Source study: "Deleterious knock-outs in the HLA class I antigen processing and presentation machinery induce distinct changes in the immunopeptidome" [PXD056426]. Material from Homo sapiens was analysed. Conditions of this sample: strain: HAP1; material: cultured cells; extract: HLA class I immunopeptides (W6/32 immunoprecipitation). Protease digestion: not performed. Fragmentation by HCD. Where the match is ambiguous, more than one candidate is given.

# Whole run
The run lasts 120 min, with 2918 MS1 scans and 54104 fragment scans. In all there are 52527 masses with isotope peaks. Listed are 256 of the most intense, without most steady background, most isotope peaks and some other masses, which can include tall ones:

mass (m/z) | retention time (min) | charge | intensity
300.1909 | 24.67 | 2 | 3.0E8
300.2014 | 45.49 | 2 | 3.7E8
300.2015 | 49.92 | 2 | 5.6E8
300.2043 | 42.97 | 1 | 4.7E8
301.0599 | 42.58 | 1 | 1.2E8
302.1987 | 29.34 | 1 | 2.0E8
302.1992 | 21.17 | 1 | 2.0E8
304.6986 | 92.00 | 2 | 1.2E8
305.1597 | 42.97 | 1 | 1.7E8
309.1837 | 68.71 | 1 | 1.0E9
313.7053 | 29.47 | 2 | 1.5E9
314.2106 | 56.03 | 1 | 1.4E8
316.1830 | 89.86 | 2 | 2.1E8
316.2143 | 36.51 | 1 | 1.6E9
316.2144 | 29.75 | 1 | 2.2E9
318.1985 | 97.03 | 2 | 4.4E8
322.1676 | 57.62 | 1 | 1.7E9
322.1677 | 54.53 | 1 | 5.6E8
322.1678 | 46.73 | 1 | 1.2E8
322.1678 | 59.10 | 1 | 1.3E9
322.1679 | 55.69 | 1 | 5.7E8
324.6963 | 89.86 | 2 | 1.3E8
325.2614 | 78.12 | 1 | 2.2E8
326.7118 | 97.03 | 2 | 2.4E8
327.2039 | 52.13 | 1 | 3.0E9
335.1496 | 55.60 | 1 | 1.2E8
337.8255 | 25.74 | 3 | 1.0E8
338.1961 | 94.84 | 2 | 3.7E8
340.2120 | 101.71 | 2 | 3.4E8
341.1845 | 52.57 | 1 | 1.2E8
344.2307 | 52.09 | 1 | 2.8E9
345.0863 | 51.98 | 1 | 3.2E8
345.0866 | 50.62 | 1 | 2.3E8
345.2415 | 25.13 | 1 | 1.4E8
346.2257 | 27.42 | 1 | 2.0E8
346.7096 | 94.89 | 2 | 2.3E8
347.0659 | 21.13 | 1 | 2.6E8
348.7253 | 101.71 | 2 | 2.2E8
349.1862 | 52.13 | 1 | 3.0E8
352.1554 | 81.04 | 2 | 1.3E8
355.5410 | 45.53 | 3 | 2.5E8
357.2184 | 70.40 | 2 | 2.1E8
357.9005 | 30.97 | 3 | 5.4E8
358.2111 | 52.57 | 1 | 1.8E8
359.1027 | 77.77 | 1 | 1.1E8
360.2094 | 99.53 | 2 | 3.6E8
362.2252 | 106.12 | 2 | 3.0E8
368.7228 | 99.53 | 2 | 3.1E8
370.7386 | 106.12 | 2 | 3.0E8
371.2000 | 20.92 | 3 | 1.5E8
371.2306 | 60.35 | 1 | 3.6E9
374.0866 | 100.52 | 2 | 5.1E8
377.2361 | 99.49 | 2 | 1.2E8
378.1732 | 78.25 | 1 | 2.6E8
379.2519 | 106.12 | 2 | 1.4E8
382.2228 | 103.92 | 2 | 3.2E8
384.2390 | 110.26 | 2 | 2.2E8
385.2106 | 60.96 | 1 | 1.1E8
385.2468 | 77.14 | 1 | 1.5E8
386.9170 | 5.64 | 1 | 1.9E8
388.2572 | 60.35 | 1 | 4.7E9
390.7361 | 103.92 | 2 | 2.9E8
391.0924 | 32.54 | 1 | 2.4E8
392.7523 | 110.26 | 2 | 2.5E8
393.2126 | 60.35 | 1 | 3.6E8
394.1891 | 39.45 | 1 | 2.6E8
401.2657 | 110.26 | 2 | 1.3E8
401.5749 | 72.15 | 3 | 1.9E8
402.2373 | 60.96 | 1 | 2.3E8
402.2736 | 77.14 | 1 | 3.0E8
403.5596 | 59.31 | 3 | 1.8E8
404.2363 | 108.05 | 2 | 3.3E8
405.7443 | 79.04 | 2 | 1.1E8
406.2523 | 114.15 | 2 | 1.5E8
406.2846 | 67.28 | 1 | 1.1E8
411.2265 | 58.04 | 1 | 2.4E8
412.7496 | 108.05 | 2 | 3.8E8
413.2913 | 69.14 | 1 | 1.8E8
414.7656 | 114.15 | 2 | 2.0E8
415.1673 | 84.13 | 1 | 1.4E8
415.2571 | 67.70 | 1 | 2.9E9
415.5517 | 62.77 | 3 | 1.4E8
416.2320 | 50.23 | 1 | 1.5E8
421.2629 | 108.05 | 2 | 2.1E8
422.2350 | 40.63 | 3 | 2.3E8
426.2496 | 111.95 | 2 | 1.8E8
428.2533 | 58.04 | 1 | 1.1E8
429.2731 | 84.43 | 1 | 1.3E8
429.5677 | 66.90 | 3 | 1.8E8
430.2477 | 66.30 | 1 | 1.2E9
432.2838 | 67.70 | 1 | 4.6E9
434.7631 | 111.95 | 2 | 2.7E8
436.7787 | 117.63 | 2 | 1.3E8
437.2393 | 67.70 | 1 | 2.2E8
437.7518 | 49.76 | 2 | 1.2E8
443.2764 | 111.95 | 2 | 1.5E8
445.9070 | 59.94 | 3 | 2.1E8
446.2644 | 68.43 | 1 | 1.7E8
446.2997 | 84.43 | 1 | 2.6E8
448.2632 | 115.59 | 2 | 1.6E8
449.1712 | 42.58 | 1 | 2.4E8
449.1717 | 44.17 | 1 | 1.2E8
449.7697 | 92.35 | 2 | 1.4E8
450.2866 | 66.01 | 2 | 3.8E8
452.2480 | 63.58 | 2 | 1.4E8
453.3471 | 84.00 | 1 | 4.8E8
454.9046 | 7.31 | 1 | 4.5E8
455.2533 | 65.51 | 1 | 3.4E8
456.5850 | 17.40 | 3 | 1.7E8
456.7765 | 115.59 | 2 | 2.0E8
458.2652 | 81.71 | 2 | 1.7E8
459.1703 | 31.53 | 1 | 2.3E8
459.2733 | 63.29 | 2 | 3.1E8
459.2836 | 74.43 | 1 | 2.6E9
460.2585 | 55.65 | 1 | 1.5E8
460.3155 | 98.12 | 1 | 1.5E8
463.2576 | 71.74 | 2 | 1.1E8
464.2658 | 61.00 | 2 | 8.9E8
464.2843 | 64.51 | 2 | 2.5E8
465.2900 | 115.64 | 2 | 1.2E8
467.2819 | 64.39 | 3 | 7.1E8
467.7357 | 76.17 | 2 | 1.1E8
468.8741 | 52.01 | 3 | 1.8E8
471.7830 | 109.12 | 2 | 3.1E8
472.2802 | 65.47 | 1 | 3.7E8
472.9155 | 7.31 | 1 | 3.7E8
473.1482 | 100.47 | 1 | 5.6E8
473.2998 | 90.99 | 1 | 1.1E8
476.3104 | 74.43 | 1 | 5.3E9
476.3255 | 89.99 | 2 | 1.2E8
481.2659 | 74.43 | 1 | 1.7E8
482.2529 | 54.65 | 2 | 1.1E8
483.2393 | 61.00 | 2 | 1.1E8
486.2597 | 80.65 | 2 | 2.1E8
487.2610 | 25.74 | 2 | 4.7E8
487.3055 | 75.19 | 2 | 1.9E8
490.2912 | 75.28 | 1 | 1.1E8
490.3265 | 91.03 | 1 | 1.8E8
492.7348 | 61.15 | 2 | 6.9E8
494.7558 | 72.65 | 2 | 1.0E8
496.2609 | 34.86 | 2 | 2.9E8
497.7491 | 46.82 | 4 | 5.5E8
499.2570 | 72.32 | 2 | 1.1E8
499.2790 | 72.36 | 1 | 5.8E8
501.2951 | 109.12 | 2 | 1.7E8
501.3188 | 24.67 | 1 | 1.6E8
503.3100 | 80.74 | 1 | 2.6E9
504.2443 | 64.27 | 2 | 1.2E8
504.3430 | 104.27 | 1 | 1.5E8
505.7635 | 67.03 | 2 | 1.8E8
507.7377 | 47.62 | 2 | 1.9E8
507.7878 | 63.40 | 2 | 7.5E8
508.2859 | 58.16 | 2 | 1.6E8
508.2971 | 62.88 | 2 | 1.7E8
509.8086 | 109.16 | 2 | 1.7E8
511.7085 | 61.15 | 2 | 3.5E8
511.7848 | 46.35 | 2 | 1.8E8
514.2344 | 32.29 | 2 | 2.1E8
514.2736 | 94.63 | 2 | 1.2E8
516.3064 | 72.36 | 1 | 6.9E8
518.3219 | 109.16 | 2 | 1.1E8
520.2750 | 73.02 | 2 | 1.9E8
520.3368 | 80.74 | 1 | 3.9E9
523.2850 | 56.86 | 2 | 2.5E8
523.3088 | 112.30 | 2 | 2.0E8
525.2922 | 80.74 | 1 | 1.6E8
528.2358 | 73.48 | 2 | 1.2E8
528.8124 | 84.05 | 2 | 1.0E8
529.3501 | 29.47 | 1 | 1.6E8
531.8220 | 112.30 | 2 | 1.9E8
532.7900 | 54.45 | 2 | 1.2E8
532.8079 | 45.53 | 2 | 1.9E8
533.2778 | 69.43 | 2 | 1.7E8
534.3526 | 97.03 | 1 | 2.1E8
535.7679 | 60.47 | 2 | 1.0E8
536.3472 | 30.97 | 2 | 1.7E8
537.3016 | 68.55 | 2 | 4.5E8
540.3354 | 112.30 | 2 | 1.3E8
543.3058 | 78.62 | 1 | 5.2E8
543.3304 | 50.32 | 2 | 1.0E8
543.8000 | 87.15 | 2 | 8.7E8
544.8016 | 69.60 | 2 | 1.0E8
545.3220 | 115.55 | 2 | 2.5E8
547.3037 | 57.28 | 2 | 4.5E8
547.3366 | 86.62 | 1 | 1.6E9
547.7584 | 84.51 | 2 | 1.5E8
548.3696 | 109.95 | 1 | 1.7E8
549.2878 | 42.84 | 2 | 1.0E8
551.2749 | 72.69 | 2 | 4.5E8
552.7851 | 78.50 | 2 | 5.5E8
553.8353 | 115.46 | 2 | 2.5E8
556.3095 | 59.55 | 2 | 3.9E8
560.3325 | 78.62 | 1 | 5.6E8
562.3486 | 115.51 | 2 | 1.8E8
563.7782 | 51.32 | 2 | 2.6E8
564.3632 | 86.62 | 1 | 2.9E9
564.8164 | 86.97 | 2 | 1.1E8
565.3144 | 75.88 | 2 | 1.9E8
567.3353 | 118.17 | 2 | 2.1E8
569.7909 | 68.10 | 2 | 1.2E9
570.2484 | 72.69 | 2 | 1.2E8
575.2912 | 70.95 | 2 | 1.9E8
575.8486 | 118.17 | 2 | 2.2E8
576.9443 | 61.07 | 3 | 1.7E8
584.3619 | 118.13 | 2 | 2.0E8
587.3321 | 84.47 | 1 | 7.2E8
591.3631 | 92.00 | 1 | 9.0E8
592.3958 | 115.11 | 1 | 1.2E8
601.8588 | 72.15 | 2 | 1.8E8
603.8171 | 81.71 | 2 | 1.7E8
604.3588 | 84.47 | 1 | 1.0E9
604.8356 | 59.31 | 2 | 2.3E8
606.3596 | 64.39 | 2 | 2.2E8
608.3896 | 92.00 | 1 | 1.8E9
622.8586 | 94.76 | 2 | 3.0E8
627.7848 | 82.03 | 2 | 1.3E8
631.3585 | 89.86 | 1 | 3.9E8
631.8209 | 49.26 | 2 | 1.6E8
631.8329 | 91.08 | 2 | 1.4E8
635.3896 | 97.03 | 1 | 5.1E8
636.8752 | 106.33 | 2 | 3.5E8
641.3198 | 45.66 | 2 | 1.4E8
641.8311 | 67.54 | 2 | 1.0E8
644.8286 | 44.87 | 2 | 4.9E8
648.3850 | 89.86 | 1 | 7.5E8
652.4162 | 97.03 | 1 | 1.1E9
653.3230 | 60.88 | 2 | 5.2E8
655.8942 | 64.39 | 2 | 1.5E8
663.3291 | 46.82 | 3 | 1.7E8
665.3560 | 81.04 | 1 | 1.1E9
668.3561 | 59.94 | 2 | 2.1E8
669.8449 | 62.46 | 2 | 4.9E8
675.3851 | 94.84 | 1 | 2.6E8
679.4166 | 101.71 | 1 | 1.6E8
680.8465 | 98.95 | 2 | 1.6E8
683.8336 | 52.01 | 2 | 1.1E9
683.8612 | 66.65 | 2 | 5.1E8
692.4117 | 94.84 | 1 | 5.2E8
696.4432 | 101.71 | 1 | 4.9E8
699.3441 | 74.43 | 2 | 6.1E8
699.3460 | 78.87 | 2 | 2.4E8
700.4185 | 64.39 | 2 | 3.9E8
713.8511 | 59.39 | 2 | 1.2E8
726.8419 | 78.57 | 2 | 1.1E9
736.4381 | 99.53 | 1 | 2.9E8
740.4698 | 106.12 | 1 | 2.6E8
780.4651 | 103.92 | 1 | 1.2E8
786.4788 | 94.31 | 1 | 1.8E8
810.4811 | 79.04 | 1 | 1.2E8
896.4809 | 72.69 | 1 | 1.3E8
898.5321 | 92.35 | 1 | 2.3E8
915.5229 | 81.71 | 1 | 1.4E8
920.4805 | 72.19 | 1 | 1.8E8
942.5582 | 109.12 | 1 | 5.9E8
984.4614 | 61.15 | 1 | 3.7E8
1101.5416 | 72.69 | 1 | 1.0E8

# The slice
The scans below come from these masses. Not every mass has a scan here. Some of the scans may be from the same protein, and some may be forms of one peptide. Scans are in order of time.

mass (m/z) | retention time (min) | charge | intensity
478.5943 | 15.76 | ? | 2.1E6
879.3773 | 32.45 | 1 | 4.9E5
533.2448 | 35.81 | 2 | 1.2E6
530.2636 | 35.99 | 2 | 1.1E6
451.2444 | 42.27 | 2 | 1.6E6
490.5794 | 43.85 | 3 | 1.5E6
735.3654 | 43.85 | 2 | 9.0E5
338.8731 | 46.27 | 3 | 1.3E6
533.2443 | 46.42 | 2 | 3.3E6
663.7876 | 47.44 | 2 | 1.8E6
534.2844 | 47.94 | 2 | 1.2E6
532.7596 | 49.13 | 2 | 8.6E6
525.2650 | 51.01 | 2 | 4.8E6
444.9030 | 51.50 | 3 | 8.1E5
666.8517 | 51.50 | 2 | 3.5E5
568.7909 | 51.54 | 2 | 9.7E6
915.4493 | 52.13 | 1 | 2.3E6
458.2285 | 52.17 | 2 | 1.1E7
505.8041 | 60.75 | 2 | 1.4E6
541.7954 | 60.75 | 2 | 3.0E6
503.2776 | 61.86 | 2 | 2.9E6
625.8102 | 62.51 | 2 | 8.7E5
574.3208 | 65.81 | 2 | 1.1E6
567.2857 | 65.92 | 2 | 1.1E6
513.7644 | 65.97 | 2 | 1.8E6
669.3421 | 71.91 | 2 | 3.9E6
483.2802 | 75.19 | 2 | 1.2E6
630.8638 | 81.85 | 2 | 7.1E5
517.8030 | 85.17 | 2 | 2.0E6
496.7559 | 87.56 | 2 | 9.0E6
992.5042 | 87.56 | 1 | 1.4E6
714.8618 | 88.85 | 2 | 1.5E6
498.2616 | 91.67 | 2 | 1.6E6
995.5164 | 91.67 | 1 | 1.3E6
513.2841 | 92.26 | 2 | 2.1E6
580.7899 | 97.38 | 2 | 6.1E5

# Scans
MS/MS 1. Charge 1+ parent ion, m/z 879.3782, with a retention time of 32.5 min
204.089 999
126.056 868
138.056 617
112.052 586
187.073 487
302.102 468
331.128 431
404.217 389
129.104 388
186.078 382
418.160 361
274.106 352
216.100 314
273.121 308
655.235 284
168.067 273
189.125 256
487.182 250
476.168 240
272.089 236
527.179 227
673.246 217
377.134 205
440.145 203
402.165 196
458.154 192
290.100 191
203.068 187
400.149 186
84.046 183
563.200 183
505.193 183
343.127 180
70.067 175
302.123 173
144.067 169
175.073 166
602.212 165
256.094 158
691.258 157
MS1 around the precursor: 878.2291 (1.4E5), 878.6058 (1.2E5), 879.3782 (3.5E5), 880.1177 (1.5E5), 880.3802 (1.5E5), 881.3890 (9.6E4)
Assignments: 189.125: y2, 404.217: y5, 187.073: b2, 274.106: b3, 476.168: b5, 563.200: b6, 691.258: b8, 458.154: b5-H2O, 602.212: b7-H2O, 673.246: b8-H2O, 216.100: int SGA, 272.089: int SSD-H2O, 273.121: int SGAG, 290.100: int SSD, 331.128: int DSGA, 377.134: int SSDS, 84.046: E-H2O immonium
Plausible peptides:
1) GESSDSGAGL [99%]
From: Transcription factor SOX-4 (SOX4, Q06945)

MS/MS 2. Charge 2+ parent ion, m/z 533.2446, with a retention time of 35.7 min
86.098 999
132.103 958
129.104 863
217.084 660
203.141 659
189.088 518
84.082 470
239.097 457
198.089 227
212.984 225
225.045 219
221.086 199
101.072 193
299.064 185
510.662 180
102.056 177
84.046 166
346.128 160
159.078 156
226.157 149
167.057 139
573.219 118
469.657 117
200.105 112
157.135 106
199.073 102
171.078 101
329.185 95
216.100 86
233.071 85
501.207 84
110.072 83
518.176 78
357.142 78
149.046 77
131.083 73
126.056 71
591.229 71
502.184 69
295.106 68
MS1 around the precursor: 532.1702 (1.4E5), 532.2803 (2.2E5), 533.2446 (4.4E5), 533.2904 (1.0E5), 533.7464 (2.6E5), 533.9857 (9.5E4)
Assignments: 132.103: y1, 203.141: y2, 217.084: b2, 346.128: b3, 591.229: b6, 329.185: y4-H2O, 199.073: b2-H2O, 502.184: b5-H2O, 573.219: b6-H2O, 189.088: a2, 131.083: int SA-CO, 159.078: int SA, 198.089: int GSA-H2O, 200.105: int AQ, 216.100: int GSA, 84.046: E-H2O immonium, 86.098: L/I immonium, 101.072: Q immonium, 102.056: E immonium
Plausible peptides:
1) SEESSAQGSAL [99%]
From: Erythroid differentiation-related factor 1 (EDRF1, Q3B7T1)

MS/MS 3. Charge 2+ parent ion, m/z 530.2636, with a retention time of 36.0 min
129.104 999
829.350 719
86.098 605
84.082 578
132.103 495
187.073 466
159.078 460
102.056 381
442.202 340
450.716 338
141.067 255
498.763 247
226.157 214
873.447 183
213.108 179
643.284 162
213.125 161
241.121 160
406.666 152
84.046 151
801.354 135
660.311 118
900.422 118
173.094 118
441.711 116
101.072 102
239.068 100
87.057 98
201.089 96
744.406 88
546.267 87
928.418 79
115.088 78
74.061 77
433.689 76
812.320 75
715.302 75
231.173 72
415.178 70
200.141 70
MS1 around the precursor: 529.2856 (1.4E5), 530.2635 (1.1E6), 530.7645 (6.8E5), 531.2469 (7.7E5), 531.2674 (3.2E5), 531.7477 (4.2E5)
Assignments: 132.103: y1, 231.173: y2, 744.406: y6, 873.447: y7, 187.073: b2, 715.302: b6, 829.350: b7, 415.178: b7++, 928.418: b8, 812.320: b7-NH3, 406.666: b7-NH3++, 159.078: a2, 801.354: a7, 900.422: a8, 84.046: E-H2O immonium, 86.098: L/I immonium, 87.057: N immonium, 102.056: E immonium
Plausible peptides:
1) GEEERNNVL [99%]
From: Zinc finger protein 185 (ZNF185, O15231)

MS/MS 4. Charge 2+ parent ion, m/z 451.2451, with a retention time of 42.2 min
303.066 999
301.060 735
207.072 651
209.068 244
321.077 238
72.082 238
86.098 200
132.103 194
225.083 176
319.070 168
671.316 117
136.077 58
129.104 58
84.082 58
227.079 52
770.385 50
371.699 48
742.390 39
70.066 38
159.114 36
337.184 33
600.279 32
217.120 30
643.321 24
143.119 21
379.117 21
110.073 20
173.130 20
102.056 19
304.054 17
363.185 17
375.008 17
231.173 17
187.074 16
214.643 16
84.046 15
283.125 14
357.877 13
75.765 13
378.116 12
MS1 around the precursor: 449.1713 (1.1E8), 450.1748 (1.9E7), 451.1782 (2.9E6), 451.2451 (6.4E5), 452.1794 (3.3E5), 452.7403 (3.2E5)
Assignments: 132.103: y1, 231.173: y2, 187.074: b2, 600.279: b6, 671.316: b7, 770.385: b8, 643.321: a7, 742.390: a8, 72.082: V immonium, 84.046: E-H2O immonium, 86.098: L/I immonium, 102.056: E immonium
Plausible peptides:
1) GEGRAEAVL [99%]
From: DNA polymerase delta catalytic subunit (POLD1, P28340)

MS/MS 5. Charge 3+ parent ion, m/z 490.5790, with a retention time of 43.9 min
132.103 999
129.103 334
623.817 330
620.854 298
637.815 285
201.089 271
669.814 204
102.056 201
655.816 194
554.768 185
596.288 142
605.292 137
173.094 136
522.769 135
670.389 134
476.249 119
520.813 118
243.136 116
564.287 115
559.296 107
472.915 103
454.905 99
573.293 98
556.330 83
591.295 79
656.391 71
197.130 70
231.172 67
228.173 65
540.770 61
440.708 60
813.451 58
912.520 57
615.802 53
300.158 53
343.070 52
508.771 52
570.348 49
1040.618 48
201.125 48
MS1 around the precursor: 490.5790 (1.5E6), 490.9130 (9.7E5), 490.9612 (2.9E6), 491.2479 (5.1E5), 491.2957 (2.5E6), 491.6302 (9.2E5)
Assignments: 132.103: y1, 440.708: b6++, 554.768: b8++, 605.292: b9++, 669.814: b10++, 243.136: y2-H2O, 596.288: b9-H2O++, 102.056: E immonium
Plausible peptides:
1) REYRQM(ox)VETEL [90%]
From: 14-3-3 protein epsilon (YWHAE, P62258)

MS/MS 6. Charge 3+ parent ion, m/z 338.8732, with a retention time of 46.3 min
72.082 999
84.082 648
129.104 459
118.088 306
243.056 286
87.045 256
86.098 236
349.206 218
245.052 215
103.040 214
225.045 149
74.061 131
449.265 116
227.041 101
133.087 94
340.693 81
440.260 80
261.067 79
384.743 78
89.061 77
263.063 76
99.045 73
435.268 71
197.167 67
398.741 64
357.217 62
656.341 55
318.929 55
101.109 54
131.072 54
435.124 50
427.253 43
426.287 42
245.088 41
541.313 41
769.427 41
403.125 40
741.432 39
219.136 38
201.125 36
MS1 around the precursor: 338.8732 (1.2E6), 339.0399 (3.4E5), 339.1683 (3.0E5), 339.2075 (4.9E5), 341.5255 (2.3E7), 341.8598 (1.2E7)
Assignments: 118.088: y1, 219.136: y2, 357.217: b3, 349.206: b6++, 398.741: b7++, 449.265: b8++, 201.125: y2-H2O, 340.693: b6-NH3++, 440.260: b8-H2O++, 101.109: a1, 72.082: V immonium, 74.061: T immonium, 84.082: K-NH3 immonium, 86.098: L/I immonium
Plausible peptides:
1) KLDSPRVTV [80%]
2) KLPSRDVTV [20%]
More than one peptide fits the precursor and some of the fragments.
From: Protein-lysine N-methyltransferase EEF2KMT (EEF2KMT, Q96G04), if the peptide is right

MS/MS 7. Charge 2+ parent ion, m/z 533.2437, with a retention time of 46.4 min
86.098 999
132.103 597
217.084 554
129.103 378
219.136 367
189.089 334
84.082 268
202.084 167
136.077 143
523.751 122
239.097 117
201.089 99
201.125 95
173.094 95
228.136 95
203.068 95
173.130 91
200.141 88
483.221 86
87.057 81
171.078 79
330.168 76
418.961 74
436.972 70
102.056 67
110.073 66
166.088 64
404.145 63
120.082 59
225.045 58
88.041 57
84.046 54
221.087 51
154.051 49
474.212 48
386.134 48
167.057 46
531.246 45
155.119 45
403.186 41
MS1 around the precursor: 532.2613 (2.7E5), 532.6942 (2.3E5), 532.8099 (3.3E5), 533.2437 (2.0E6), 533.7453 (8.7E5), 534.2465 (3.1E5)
Assignments: 132.103: y1, 219.136: y2, 217.084: b2, 330.168: b3, 531.246: b5, 201.125: y2-H2O, 403.186: y4-H2O, 189.089: a2, 200.141: int IN-CO, 202.084: int NS, 203.068: int SD, 228.136: int IN, 404.145: int SNSD, 84.046: E-H2O immonium, 86.098: L/I immonium, 87.057: N immonium, 88.041: D immonium, 102.056: E immonium
Plausible peptides:
1) SEINSNSDSL [99%]
From: Interferon-induced, double-stranded RNA-activated protein kinase (EIF2AK2, P19525)

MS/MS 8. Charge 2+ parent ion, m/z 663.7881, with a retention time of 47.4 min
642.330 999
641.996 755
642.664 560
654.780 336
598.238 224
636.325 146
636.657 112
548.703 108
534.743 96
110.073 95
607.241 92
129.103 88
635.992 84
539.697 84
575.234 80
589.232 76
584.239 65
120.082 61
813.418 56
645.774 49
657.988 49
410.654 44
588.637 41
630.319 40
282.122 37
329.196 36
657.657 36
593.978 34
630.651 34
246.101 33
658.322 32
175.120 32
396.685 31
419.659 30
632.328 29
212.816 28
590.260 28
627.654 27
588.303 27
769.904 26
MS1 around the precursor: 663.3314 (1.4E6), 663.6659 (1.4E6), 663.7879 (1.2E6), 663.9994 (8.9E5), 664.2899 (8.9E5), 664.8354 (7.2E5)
Assignments: no ion series assigned
Plausible peptides: unknown

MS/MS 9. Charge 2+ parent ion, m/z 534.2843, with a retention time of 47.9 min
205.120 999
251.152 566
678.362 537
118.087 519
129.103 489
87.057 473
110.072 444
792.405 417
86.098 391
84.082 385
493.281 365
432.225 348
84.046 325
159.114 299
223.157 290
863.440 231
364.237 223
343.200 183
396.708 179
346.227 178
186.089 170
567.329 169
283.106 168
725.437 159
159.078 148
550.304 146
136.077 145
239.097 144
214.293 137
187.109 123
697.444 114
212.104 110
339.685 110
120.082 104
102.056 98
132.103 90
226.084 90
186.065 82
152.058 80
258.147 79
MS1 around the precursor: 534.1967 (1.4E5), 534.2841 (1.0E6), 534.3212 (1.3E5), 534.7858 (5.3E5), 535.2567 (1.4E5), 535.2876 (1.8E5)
Assignments: 118.087: y1, 205.120: y2, 251.152: b2, 364.237: b3, 493.281: b4, 550.304: b5, 678.362: b6, 339.685: b6++, 792.405: b7, 396.708: b7++, 863.440: b8, 432.225: b8++, 187.109: y2-H2O, 258.147: y3-H2O, 346.227: b3-H2O, 223.157: a2, 159.078: int AS, 186.089: int GQ, 84.046: E-H2O immonium, 86.098: L/I immonium, 87.057: N immonium, 102.056: E immonium, 110.072: H immonium
Plausible peptides:
1) HLLEGQNASV [99%]
From: Kinesin-like protein KIF22 (KIF22, Q14807)

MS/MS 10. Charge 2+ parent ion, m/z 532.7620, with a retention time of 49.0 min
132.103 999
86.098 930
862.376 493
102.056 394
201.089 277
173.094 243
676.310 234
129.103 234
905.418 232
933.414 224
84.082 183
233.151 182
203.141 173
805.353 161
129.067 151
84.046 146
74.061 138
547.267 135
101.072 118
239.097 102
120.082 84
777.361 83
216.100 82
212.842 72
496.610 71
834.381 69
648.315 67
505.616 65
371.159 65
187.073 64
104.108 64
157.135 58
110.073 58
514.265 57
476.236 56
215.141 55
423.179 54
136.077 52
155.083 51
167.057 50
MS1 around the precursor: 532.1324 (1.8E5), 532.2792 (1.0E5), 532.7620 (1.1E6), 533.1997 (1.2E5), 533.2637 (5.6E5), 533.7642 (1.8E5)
Assignments: 132.103: y1, 203.141: y2, 547.267: b4, 676.310: b5, 805.353: b6, 862.376: b7, 933.414: b8, 423.179: b7-NH3++, 648.315: a5, 777.361: a6, 834.381: a7, 905.418: a8, 101.072: int GA-CO, 129.067: int GA, 187.073: int EG, 84.046: E-H2O immonium, 86.098: L/I immonium, 102.056: E immonium, 120.082: F immonium
Plausible peptides:
1) REFNEEGAL [99%]
From: Heterogeneous nuclear ribonucleoprotein R (HNRNPR, O43390)

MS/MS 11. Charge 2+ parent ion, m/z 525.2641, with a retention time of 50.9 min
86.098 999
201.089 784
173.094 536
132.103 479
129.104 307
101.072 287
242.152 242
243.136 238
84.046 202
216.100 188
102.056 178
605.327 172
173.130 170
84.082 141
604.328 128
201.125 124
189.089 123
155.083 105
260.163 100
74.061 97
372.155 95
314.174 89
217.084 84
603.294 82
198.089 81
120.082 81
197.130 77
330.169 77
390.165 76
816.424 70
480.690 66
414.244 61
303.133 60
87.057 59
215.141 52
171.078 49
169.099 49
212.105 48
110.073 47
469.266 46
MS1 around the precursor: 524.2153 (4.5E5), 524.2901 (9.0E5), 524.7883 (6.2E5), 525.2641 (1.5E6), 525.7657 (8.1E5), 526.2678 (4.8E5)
Assignments: 132.103: y1, 260.163: y2, 201.089: b2, 314.174: b3, 242.152: y2-H2O, 243.136: y2-NH3, 330.169: y3-NH3, 173.094: a2, 171.078: int TS-H2O, 173.130: int IS-CO, 189.089: int TS, 198.089: int NT-H2O, 201.125: int IS, 216.100: int NT, 303.133: int SNT, 390.165: int SSNT, 74.061: T immonium, 84.046: E-H2O immonium, 86.098: L/I immonium, 87.057: N immonium, 101.072: Q immonium, 102.056: E immonium
Plausible peptides:
1) AEISSNTSQL [90%]
From: HMG box transcription factor BBX (BBX, Q8WY36)

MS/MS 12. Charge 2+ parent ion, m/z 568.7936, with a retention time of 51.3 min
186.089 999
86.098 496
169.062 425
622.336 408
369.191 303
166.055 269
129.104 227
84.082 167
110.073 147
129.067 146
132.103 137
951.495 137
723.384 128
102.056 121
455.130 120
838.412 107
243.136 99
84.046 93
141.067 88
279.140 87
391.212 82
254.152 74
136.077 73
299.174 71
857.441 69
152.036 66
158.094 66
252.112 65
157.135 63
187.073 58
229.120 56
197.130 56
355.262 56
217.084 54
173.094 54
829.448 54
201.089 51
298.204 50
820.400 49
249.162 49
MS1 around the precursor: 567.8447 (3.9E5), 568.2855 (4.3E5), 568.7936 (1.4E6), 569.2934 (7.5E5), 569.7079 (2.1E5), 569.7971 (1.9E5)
Assignments: 369.191: y3, 622.336: y6, 723.384: y7, 838.412: y8, 951.495: y9, 186.089: b2, 299.174: b3, 820.400: y8-H2O, 169.062: b2-NH3, 158.094: a2, 217.084: int DT, 229.120: int LD, 252.112: int HN, 254.152: int PGV, 391.212: int PGVH, 84.046: Q-NH3 immonium, 86.098: L/I immonium, 110.073: H immonium
Plausible peptides:
1) GQLDTPGVHNV [99%]
From: Mini-chromosome maintenance complex-binding protein (MCMBP, Q9BTE3)

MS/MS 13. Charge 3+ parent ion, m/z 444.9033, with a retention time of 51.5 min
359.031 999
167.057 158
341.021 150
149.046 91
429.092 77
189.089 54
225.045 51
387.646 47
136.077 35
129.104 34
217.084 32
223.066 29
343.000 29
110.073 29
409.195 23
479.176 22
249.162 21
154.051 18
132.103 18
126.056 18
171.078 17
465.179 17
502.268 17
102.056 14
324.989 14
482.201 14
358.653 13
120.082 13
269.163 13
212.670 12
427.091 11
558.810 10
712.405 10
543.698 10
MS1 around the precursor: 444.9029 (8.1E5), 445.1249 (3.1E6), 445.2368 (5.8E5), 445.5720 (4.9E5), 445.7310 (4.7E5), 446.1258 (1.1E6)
Assignments: 132.103: y1, 269.163: y2, 712.405: y6, 502.268: y8++, 558.810: y9++, 217.084: b2, 189.089: a2, 102.056: E immonium, 110.073: H immonium, 136.077: Y immonium
Plausible peptides:
1) SELYQKEVSHL [90%]
From: DNA polymerase delta catalytic subunit (POLD1, P28340)

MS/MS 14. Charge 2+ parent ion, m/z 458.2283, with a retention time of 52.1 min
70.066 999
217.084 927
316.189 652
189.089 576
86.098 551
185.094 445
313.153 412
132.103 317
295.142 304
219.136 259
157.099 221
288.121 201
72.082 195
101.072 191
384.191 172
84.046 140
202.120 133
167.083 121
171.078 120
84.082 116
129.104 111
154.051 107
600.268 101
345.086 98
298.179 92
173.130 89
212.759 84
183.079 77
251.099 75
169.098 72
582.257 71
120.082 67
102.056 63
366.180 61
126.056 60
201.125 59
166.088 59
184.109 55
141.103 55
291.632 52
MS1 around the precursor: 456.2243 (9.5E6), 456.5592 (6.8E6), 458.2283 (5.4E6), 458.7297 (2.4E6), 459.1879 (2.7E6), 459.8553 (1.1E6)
Assignments: 132.103: y1, 219.136: y2, 316.189: y3, 217.084: b2, 288.121: b3, 600.268: b6, 201.125: y2-H2O, 298.179: y3-H2O, 582.257: b6-H2O, 189.089: a2, 141.103: int AP-CO, 157.099: int PS-CO, 167.083: int PS-H2O, 169.098: int AP, 185.094: int PS, 295.142: int PSQ-H2O, 313.153: int PSQ, 384.191: int APSQ, 70.066: P immonium, 84.046: E-H2O immonium, 86.098: L/I immonium, 101.072: Q immonium, 102.056: E immonium
Plausible peptides:
1) SEAPSQPSL [99%]
From: DNA-binding protein SMUBP-2 (IGHMBP2, P38935)

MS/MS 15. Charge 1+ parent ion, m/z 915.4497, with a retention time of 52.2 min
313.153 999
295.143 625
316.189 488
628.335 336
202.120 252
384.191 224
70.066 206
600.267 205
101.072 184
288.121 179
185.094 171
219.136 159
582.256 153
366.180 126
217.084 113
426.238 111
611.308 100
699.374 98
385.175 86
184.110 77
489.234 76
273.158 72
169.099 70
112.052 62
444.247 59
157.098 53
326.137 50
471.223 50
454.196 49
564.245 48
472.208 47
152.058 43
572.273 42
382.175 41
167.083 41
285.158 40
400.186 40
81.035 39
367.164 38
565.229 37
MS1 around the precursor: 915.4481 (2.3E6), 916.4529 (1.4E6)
Same neutral mass as scan 14, in a different charge state and at about the same time. Shared peaks include that scan's b2, b3, b6, y2 and y3.
Assignments: 219.136: y2, 316.189: y3, 444.247: y4, 628.335: y6, 699.374: y7, 217.084: b2, 288.121: b3, 385.175: b4, 472.208: b5, 600.267: b6, 426.238: y4-H2O, 611.308: y6-NH3, 367.164: b4-H2O, 454.196: b5-H2O, 582.256: b6-H2O, 572.273: a6, 157.098: int PS-CO, 167.083: int PS-H2O, 169.099: int AP, 185.094: int PS, 295.143: int PSQ-H2O, 313.153: int PSQ, 384.191: int APSQ, 400.186: int SQPS, 70.066: P immonium, 101.072: Q immonium
Plausible peptides:
1) SEAPSQPSL [99%]
From: DNA-binding protein SMUBP-2 (IGHMBP2, P38935)

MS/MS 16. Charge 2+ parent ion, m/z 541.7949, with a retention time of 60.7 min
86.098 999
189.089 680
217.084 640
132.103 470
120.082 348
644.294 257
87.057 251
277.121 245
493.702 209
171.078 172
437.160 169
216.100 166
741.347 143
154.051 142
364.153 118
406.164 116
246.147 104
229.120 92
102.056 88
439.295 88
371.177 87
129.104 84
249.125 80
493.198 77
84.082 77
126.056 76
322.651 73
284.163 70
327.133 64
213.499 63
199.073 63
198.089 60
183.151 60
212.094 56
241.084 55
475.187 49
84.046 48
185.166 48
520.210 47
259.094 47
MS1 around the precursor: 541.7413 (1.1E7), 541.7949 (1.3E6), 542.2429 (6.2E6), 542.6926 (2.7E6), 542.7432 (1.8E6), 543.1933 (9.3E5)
Assignments: 132.103: y1, 439.295: y4, 644.294: b5, 322.651: b5++, 741.347: b6, 371.177: b6++, 249.125: b4-H2O++, 84.046: E-H2O immonium, 84.082: K-NH3 immonium, 86.098: L/I immonium, 102.056: E immonium
Plausible peptides:
1) KEEQEPPIL [90%]
From: Histone-lysine N-methyltransferase ASH1L (ASH1L, Q9NR48)

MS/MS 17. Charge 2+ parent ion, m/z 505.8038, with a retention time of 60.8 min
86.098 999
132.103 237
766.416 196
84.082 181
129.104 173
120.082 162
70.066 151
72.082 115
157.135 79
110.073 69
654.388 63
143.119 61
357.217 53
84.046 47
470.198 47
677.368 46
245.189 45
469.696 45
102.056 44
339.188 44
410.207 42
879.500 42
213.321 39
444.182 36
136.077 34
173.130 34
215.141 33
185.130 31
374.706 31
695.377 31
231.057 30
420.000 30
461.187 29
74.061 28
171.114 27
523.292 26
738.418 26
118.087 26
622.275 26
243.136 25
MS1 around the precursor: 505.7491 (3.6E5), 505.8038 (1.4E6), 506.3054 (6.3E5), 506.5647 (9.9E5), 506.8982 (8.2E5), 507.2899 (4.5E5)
Assignments: 132.103: y1, 245.189: y2, 654.388: y7, 357.217: b3, 695.377: b7, 766.416: b8, 879.500: b9, 677.368: b7-H2O, 339.188: b7-H2O++, 374.706: b8-H2O++, 738.418: a8, 157.135: int AI-CO, 185.130: int AI, 410.207: int PPGSA, 523.292: int PPGSAI, 70.066: P immonium, 72.082: V immonium, 84.046: E-H2O immonium, 84.082: K-NH3 immonium, 86.098: L/I immonium, 102.056: E immonium
Plausible peptides:
1) KEVPPGSAII [90%]
From: Mediator of DNA damage checkpoint protein 1 (MDC1, Q14676)

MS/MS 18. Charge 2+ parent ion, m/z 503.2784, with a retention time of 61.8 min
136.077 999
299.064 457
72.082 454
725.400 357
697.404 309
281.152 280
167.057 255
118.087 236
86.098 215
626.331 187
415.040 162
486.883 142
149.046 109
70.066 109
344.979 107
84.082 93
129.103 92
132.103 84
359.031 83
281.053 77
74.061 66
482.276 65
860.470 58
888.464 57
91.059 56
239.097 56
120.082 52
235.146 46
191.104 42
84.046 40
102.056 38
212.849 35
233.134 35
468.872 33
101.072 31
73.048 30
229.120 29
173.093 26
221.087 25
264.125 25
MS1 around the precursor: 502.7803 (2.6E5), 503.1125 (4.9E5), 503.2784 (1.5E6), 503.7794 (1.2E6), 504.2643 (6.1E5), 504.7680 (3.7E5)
Assignments: 118.087: y1, 281.152: y2, 482.276: b4, 626.331: b6, 725.400: b7, 888.464: b8, 697.404: a7, 860.470: a8, 70.066: P immonium, 72.082: V immonium, 86.098: L/I immonium, 136.077: Y immonium
Plausible peptides:
1) RLPDSGVYV [99%]
From: Obscurin-like protein 1 (OBSL1, O75147)

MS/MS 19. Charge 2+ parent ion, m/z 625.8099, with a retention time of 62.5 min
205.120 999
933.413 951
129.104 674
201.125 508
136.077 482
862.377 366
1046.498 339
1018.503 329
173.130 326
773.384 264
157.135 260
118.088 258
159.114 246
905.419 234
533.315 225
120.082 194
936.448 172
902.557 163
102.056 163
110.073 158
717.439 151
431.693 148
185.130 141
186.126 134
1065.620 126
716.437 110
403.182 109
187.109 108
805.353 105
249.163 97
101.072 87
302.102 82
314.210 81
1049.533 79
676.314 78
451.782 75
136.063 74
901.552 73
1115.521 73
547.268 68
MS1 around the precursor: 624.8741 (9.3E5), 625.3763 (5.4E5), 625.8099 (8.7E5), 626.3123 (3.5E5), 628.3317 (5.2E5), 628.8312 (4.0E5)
Against scan 10, the neutral mass is about 186.10 Da heavier. Recurring here: that scan's b4, b5, b6, b7 and b8.
Assignments: 118.088: y1, 205.120: y2, 547.268: b4, 676.314: b5, 805.353: b6, 403.182: b6++, 862.377: b7, 431.693: b7++, 933.413: b8, 1046.498: b9, 187.109: y2-H2O, 1115.521: b10-H2O, 905.419: a8, 1018.503: a9, 157.135: int AL-CO, 173.130: int LS-CO, 185.130: int AL, 201.125: int LS, 102.056: E immonium, 120.082: F immonium
Plausible peptides:
1) REFNEEGALSV [99%]
From: Heterogeneous nuclear ribonucleoprotein R (HNRNPR, O43390)

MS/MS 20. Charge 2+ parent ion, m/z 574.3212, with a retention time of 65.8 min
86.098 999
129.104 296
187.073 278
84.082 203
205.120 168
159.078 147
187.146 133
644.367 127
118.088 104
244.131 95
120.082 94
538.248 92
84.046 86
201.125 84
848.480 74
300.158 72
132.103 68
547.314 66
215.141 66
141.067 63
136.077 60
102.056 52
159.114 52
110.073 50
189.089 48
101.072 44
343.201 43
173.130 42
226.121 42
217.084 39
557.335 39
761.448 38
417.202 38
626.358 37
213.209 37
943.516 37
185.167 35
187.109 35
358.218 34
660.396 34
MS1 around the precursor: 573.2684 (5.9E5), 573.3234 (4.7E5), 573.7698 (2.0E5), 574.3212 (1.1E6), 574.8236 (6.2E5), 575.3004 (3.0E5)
Assignments: 118.088: y1, 205.120: y2, 547.314: y5, 660.396: y6, 761.448: y7, 848.480: y8, 187.073: b2, 300.158: b3, 943.516: b9, 187.109: y2-H2O, 159.078: a2, 173.130: int IS-CO, 187.146: int TI-CO, 189.089: int ST, 201.125: int IS, 215.141: int TI, 244.131: int DK, 343.201: int DKV, 417.202: int STID, 84.046: E-H2O immonium, 84.082: K-NH3 immonium, 86.098: L/I immonium, 102.056: E immonium
Plausible peptides:
1) GEISTIDKVSV [99%]
From: Prolyl 4-hydroxylase subunit alpha-1 (P4HA1, P13674)

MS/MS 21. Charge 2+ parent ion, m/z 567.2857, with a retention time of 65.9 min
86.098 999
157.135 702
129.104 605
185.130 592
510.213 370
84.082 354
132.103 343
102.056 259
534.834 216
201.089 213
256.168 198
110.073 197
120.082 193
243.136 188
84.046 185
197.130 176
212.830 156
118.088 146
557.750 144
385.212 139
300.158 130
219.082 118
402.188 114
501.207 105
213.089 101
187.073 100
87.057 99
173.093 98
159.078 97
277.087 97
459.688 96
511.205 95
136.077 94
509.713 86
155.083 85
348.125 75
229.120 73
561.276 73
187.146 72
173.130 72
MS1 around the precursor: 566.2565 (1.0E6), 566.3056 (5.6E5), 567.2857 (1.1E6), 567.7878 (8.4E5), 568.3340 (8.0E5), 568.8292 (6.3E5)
Assignments: 118.088: y1, 185.130: b2, 256.168: b3, 385.212: b4, 157.135: a2, 300.158: int AEV, 348.125: int AM(ox)E, 84.046: E-H2O immonium, 86.098: L/I immonium, 87.057: N immonium, 102.056: E immonium
Plausible peptides:
1) ALAEVAAM(ox)ENV [90%]
From: HMG box transcription factor BBX (BBX, Q8WY36)

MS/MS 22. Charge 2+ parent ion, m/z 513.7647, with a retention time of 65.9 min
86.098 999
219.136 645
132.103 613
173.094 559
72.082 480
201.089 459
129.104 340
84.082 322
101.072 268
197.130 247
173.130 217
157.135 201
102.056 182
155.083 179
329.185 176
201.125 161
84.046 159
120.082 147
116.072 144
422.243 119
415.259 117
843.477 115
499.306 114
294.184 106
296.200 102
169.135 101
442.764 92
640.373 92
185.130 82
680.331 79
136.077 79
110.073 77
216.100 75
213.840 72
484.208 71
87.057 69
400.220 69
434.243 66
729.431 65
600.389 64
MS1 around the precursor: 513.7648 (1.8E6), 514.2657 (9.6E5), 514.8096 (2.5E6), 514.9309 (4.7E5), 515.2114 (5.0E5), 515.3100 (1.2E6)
Assignments: 132.103: y1, 219.136: y2, 640.373: y6, 201.089: b2, 484.208: b5, 680.331: b7, 201.125: y2-H2O, 329.185: y3-H2O, 173.094: a2, 155.083: int GP, 169.135: int PV-CO, 197.130: int PV, 216.100: int QS, 294.184: int PPV, 422.243: int PPVQ, 72.082: V immonium, 84.046: E-H2O immonium, 86.098: L/I immonium, 101.072: Q immonium, 102.056: E immonium
Plausible peptides:
1) AEEGPPVQSL [99%]
From: HCLS1-binding protein 3 (HS1BP3, Q53T59)

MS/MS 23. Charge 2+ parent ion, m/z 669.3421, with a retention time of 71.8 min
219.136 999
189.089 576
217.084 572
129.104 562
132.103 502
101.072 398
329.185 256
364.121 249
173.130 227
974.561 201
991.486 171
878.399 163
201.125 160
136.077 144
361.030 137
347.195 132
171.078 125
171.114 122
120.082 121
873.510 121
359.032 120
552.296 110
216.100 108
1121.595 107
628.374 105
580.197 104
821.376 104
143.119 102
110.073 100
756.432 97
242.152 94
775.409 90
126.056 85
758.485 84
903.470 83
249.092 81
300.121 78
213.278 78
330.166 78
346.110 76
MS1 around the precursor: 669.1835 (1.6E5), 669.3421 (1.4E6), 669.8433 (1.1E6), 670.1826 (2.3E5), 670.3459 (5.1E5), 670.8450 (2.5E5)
Assignments: 132.103: y1, 219.136: y2, 347.195: y3, 758.485: y7, 873.510: y8, 974.561: y9, 1121.595: y10, 217.084: b2, 364.121: b3, 580.197: b5, 821.376: b7, 878.399: b8, 991.486: b9, 201.125: y2-H2O, 329.185: y3-H2O, 330.166: y3-NH3, 552.296: y10-H2O++, 300.121: b3-CH4SO, 346.110: b3-H2O, 189.089: a2, 143.119: int LG-CO, 171.114: int LG, 216.100: int QS, 242.152: int LQ, 249.092: int M(ox)T, 101.072: Q immonium
Plausible peptides:
1) SEM(ox)TDKLGLQSL [99%]
From: ADP-ribosylation factor 4 (ARF4, P18085)

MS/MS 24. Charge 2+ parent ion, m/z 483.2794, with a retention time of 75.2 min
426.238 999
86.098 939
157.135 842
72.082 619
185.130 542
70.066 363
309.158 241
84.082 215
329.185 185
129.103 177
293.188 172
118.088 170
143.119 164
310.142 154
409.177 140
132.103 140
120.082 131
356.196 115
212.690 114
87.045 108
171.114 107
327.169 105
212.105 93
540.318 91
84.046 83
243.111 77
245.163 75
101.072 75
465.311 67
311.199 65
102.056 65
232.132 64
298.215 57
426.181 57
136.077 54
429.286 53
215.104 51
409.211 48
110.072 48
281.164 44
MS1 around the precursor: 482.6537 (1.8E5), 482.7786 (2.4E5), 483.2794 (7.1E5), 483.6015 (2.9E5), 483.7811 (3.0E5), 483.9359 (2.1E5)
Assignments: 118.088: y1, 232.132: y2, 329.185: y3, 426.238: y4, 185.130: b2, 298.215: b3, 540.318: b6, 215.104: y2-NH3, 409.211: y4-NH3, 157.135: a2, 143.119: int LG-CO, 171.114: int LG, 212.105: int PN, 243.111: int GGQ, 309.158: int PPN, 356.196: int LGGQ, 70.066: P immonium, 72.082: V immonium, 84.046: Q-NH3 immonium, 86.098: L/I immonium, 101.072: Q immonium
Plausible peptides:
1) AILGGQPPNV [99%]
From: SR-related and CTD-associated factor 8 (SCAF8, Q9UPN6)

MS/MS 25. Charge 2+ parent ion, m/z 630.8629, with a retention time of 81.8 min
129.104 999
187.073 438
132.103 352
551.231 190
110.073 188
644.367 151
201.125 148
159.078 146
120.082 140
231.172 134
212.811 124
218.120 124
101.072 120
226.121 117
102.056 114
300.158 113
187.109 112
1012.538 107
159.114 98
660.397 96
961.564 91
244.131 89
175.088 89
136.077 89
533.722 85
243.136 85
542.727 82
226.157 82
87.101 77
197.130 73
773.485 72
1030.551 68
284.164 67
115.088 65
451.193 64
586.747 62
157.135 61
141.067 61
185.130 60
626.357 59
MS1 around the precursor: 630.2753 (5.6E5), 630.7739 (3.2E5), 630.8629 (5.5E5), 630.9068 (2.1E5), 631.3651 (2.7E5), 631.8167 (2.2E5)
Compared with scan 20, the neutral mass is about 113.08 Da heavier. Shared peaks include that scan's b2 and b3. Moved by the same mass: scan 20's y1 to 231.172 (y2 here), y5 to 660.397 (y6 here), y6 to 773.485 (y7 here), y8 to 961.564 (y9 here).
Assignments: 132.103: y1, 231.172: y2, 660.397: y6, 773.485: y7, 961.564: y9, 187.073: b2, 300.158: b3, 1030.551: b10, 1012.538: b10-H2O, 159.078: a2, 102.056: E immonium
Plausible peptides:
1) GEISTIDKVSVL [99%]
From: Prolyl 4-hydroxylase subunit alpha-1 (P4HA1, P13674)

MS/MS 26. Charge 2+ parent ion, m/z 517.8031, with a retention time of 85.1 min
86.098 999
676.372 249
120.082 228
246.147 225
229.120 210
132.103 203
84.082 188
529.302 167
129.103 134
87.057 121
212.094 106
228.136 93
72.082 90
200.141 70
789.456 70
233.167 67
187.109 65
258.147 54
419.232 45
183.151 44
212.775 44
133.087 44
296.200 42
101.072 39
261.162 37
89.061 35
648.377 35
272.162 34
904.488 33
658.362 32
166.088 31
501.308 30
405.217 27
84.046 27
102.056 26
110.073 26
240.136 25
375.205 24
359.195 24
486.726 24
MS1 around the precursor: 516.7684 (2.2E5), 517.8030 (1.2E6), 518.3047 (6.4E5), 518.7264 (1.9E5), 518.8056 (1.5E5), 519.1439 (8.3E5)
Assignments: 132.103: y1, 246.147: y2, 258.147: b2, 359.195: b3, 529.302: b5, 676.372: b6, 789.456: b7, 228.136: y2-H2O, 229.120: y2-NH3, 240.136: b2-H2O, 658.362: b6-H2O, 501.308: a5, 648.377: a6, 233.167: int FI-CO, 261.162: int FI, 272.162: int TAV, 375.205: int FIN, 419.232: int TAVF, 72.082: V immonium, 84.046: E-H2O immonium, 84.082: K-NH3 immonium, 86.098: L/I immonium, 87.057: N immonium, 102.056: E immonium, 120.082: F immonium
Plausible peptides:
1) KETAVFINI [99%]
From: Glyoxylate reductase/hydroxypyruvate reductase (GRHPR, Q9UBQ7)

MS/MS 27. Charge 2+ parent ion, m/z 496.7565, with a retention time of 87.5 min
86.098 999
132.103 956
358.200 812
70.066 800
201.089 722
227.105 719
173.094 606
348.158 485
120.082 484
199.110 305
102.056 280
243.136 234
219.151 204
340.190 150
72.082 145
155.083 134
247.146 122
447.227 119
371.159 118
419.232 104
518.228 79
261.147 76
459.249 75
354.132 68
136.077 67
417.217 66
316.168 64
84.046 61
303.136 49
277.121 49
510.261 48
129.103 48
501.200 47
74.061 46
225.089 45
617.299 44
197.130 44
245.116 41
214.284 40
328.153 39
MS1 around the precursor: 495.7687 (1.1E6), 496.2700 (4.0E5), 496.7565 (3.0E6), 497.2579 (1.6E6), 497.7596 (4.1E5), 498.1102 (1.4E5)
Assignments: 132.103: y1, 261.147: y2, 358.200: y3, 459.249: y4, 201.089: b2, 348.158: b3, 447.227: b4, 243.136: y2-H2O, 340.190: y3-H2O, 617.299: b6-H2O, 173.094: a2, 419.232: a4, 199.110: int TP, 219.151: int FV-CO, 227.105: int PE, 247.146: int FV, 277.121: int EF, 328.153: int TPE, 70.066: P immonium, 72.082: V immonium, 74.061: T immonium, 84.046: E-H2O immonium, 86.098: L/I immonium, 102.056: E immonium, 120.082: F immonium
Plausible peptides:
1) AEFVSTPEL [99%]
From: Glyoxylate reductase/hydroxypyruvate reductase (GRHPR, Q9UBQ7)

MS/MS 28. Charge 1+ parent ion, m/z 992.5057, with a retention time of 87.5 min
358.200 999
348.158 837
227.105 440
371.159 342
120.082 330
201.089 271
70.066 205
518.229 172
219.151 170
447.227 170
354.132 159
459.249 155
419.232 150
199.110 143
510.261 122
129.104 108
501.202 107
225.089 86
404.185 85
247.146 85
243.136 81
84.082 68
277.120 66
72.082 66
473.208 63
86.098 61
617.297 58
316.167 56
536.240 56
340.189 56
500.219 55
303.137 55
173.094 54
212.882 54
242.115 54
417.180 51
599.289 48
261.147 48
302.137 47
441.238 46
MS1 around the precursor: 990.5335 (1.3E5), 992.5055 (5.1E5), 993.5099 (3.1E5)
The same neutral mass as scan 27, at another charge and at about the same time. Shared peaks include that scan's b2, b3, b4, y2, y3 and y4.
Assignments: 261.147: y2, 358.200: y3, 459.249: y4, 201.089: b2, 348.158: b3, 447.227: b4, 243.136: y2-H2O, 340.189: y3-H2O, 441.238: y4-H2O, 617.297: b6-H2O, 173.094: a2, 419.232: a4, 199.110: int TP, 219.151: int FV-CO, 227.105: int PE, 247.146: int FV, 277.120: int EF, 70.066: P immonium, 72.082: V immonium, 86.098: L/I immonium, 120.082: F immonium
Plausible peptides:
1) AEFVSTPEL [99%]
From: Glyoxylate reductase/hydroxypyruvate reductase (GRHPR, Q9UBQ7)

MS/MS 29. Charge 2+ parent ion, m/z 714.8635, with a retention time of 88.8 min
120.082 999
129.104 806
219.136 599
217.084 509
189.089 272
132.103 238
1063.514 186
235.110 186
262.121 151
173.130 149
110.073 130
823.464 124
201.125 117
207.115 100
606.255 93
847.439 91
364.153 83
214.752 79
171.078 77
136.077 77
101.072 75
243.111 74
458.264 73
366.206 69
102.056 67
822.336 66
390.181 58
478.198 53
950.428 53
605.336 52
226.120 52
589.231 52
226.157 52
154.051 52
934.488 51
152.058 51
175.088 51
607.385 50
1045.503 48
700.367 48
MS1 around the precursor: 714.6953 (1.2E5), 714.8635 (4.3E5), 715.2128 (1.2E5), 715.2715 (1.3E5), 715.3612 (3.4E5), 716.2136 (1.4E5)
Assignments: 132.103: y1, 219.136: y2, 366.206: y3, 607.385: y5, 823.464: y7, 217.084: b2, 364.153: b3, 478.198: b4, 606.255: b5, 822.336: b7, 950.428: b8, 1063.514: b9, 201.125: y2-H2O, 934.488: y8-NH3, 589.231: b5-NH3, 1045.503: b9-H2O, 189.089: a2, 207.115: int FS-CO, 235.110: int FS, 243.111: int NQ, 262.121: int FN, 390.181: int FNQ, 458.264: int SEKI, 101.072: Q immonium, 102.056: E immonium, 120.082: F immonium
Plausible peptides:
1) SEFNQSEKIFSL [99%]
From: Zinc finger protein 426 (ZNF426, Q9BUY5)

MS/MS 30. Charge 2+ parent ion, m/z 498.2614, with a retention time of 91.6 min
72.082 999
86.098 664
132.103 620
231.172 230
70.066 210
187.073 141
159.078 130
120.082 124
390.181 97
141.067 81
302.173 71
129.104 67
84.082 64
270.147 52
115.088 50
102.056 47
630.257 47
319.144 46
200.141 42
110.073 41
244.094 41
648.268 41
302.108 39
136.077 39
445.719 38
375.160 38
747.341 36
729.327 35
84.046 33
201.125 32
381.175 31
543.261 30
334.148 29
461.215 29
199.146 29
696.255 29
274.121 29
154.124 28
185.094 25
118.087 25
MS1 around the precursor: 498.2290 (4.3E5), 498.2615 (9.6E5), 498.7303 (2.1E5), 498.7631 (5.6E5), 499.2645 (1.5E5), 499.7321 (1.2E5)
Assignments: 132.103: y1, 231.172: y2, 187.073: b2, 244.094: b3, 648.268: b7-H2O, 747.341: b8-H2O, 159.078: a2, 199.146: int VV, 201.125: int TV, 72.082: V immonium, 84.046: E-H2O immonium, 86.098: L/I immonium, 102.056: E immonium, 120.082: F immonium
Plausible peptides:
1) GEGSFSTVVL [90%]
From: 3-phosphoinositide-dependent protein kinase 1 (PDPK1, O15530) (or a close relative)

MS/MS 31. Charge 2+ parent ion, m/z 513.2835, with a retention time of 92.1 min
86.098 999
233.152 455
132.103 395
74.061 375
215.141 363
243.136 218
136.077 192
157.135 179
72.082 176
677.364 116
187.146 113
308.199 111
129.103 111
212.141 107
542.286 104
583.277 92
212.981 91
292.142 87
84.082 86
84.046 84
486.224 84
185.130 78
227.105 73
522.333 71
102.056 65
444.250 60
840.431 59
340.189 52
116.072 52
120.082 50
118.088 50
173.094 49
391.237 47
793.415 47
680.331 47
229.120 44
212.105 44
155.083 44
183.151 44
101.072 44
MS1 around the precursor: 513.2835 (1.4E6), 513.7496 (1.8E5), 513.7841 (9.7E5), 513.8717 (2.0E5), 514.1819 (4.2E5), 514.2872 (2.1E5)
Assignments: 132.103: y1, 233.152: y2, 243.136: b2, 486.224: b5, 583.277: b6, 680.331: b7, 793.415: b8, 522.333: y5-H2O, 215.141: a2, 155.083: int GP, 212.105: int GGP, 308.199: int PPL, 74.061: T immonium, 84.046: E-H2O immonium, 86.098: L/I immonium, 102.056: E immonium
Plausible peptides:
1) LEEGGPPLTL [99%]
From: Folylpolyglutamate synthase, mitochondrial (FPGS, Q05932)

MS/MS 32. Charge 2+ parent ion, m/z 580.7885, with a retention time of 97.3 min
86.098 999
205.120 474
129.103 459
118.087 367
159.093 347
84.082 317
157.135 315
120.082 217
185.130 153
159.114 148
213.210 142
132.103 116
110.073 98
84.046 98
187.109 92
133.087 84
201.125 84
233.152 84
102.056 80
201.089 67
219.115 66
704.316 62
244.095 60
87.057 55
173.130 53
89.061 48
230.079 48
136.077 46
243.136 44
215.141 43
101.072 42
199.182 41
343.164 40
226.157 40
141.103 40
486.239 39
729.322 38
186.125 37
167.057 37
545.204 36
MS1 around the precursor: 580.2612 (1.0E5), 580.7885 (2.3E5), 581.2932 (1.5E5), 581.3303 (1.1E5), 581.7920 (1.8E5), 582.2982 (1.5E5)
Assignments: 118.087: y1, 205.120: y2, 185.130: b2, 486.239: b4, 729.322: b6, 187.109: y2-H2O, 157.135: a2, 173.130: int LS-CO, 201.125: int LS, 230.079: int DN, 244.095: int DQ, 343.164: int DNL, 545.204: int WDQD, 84.046: Q-NH3 immonium, 86.098: L/I immonium, 87.057: N immonium, 101.072: Q immonium, 159.093: W immonium
Plausible peptides:
1) ALWDQDNLSV [99%]
From: Coronin-2A (CORO2A, Q92828)

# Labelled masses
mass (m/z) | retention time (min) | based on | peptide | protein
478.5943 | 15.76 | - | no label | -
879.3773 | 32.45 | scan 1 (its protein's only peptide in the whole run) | GESSDSGAGL | SOX4 (rests on one peptide)
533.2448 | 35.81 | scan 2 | SEESSAQGSAL | EDRF1
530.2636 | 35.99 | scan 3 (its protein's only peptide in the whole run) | GEEERNNVL | ZNF185 (rests on one peptide)
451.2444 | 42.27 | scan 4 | GEGRAEAVL | POLD1
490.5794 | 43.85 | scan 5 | REYRQM(ox)VETEL | YWHAE
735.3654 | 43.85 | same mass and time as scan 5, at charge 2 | REYRQM(ox)VETEL | YWHAE
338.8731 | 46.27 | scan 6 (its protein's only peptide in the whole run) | KLDSPRVTV (uncertain) | EEF2KMT, if the peptide is right (rests on one peptide)
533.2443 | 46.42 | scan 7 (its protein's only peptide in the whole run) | SEINSNSDSL | EIF2AK2 (rests on one peptide)
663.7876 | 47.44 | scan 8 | no label | -
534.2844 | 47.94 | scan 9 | HLLEGQNASV | KIF22
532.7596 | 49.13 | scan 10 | REFNEEGAL | HNRNPR
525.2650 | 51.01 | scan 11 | AEISSNTSQL | BBX
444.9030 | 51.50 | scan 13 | SELYQKEVSHL | POLD1
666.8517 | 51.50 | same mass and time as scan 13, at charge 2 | SELYQKEVSHL | POLD1
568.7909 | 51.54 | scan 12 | GQLDTPGVHNV | MCMBP
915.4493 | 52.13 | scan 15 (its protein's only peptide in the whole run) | SEAPSQPSL | IGHMBP2 (rests on one peptide)
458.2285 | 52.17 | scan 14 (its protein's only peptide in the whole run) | SEAPSQPSL | IGHMBP2 (rests on one peptide)
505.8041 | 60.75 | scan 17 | KEVPPGSAII | MDC1
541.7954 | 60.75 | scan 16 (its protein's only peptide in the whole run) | KEEQEPPIL | ASH1L (rests on one peptide)
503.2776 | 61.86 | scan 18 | RLPDSGVYV | OBSL1
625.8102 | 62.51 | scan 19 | REFNEEGALSV | HNRNPR
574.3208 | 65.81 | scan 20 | GEISTIDKVSV | P4HA1
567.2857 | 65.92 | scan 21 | ALAEVAAM(ox)ENV | BBX
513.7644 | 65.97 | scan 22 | AEEGPPVQSL | HS1BP3
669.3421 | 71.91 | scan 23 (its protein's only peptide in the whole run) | SEM(ox)TDKLGLQSL | ARF4 (rests on one peptide)
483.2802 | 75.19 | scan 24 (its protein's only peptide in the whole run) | AILGGQPPNV | SCAF8 (rests on one peptide)
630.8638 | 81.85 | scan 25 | GEISTIDKVSVL | P4HA1
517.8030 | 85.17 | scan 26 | KETAVFINI | GRHPR
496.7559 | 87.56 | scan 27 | AEFVSTPEL | GRHPR
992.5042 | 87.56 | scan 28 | AEFVSTPEL | GRHPR
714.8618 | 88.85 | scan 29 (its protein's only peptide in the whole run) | SEFNQSEKIFSL | ZNF426 (rests on one peptide)
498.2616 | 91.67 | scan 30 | GEGSFSTVVL | PDPK1 (or a close relative)
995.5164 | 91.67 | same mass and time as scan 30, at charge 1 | GEGSFSTVVL | PDPK1 (or a close relative)
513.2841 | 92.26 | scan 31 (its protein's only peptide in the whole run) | LEEGGPPLTL | FPGS (rests on one peptide)
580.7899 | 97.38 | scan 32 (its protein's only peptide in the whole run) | ALWDQDNLSV | CORO2A (rests on one peptide)

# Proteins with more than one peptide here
- Scans 4 and 13: 2 peptides of DNA polymerase delta catalytic subunit (POLD1, P28340). These scans cover residues 975-983 and 1034-1044 of its 1107 residues.
- Scans 10 and 19: 2 peptides of Heterogeneous nuclear ribonucleoprotein R (HNRNPR, O43390). These scans cover residues 69-79 of its 633 residues.
- Scans 11 and 21: 2 peptides of HMG box transcription factor BBX (BBX, Q8WY36). These scans cover residues 274-283 and 901-911 of its 941 residues.
- Scans 20 and 25: 2 peptides of Prolyl 4-hydroxylase subunit alpha-1 (P4HA1, P13674). These scans cover residues 197-208 of its 534 residues.
- Scans 26, 27 and 28: 2 peptides of Glyoxylate reductase/hydroxypyruvate reductase (GRHPR, Q9UBQ7). These scans cover residues 197-205 and 235-243 of its 328 residues.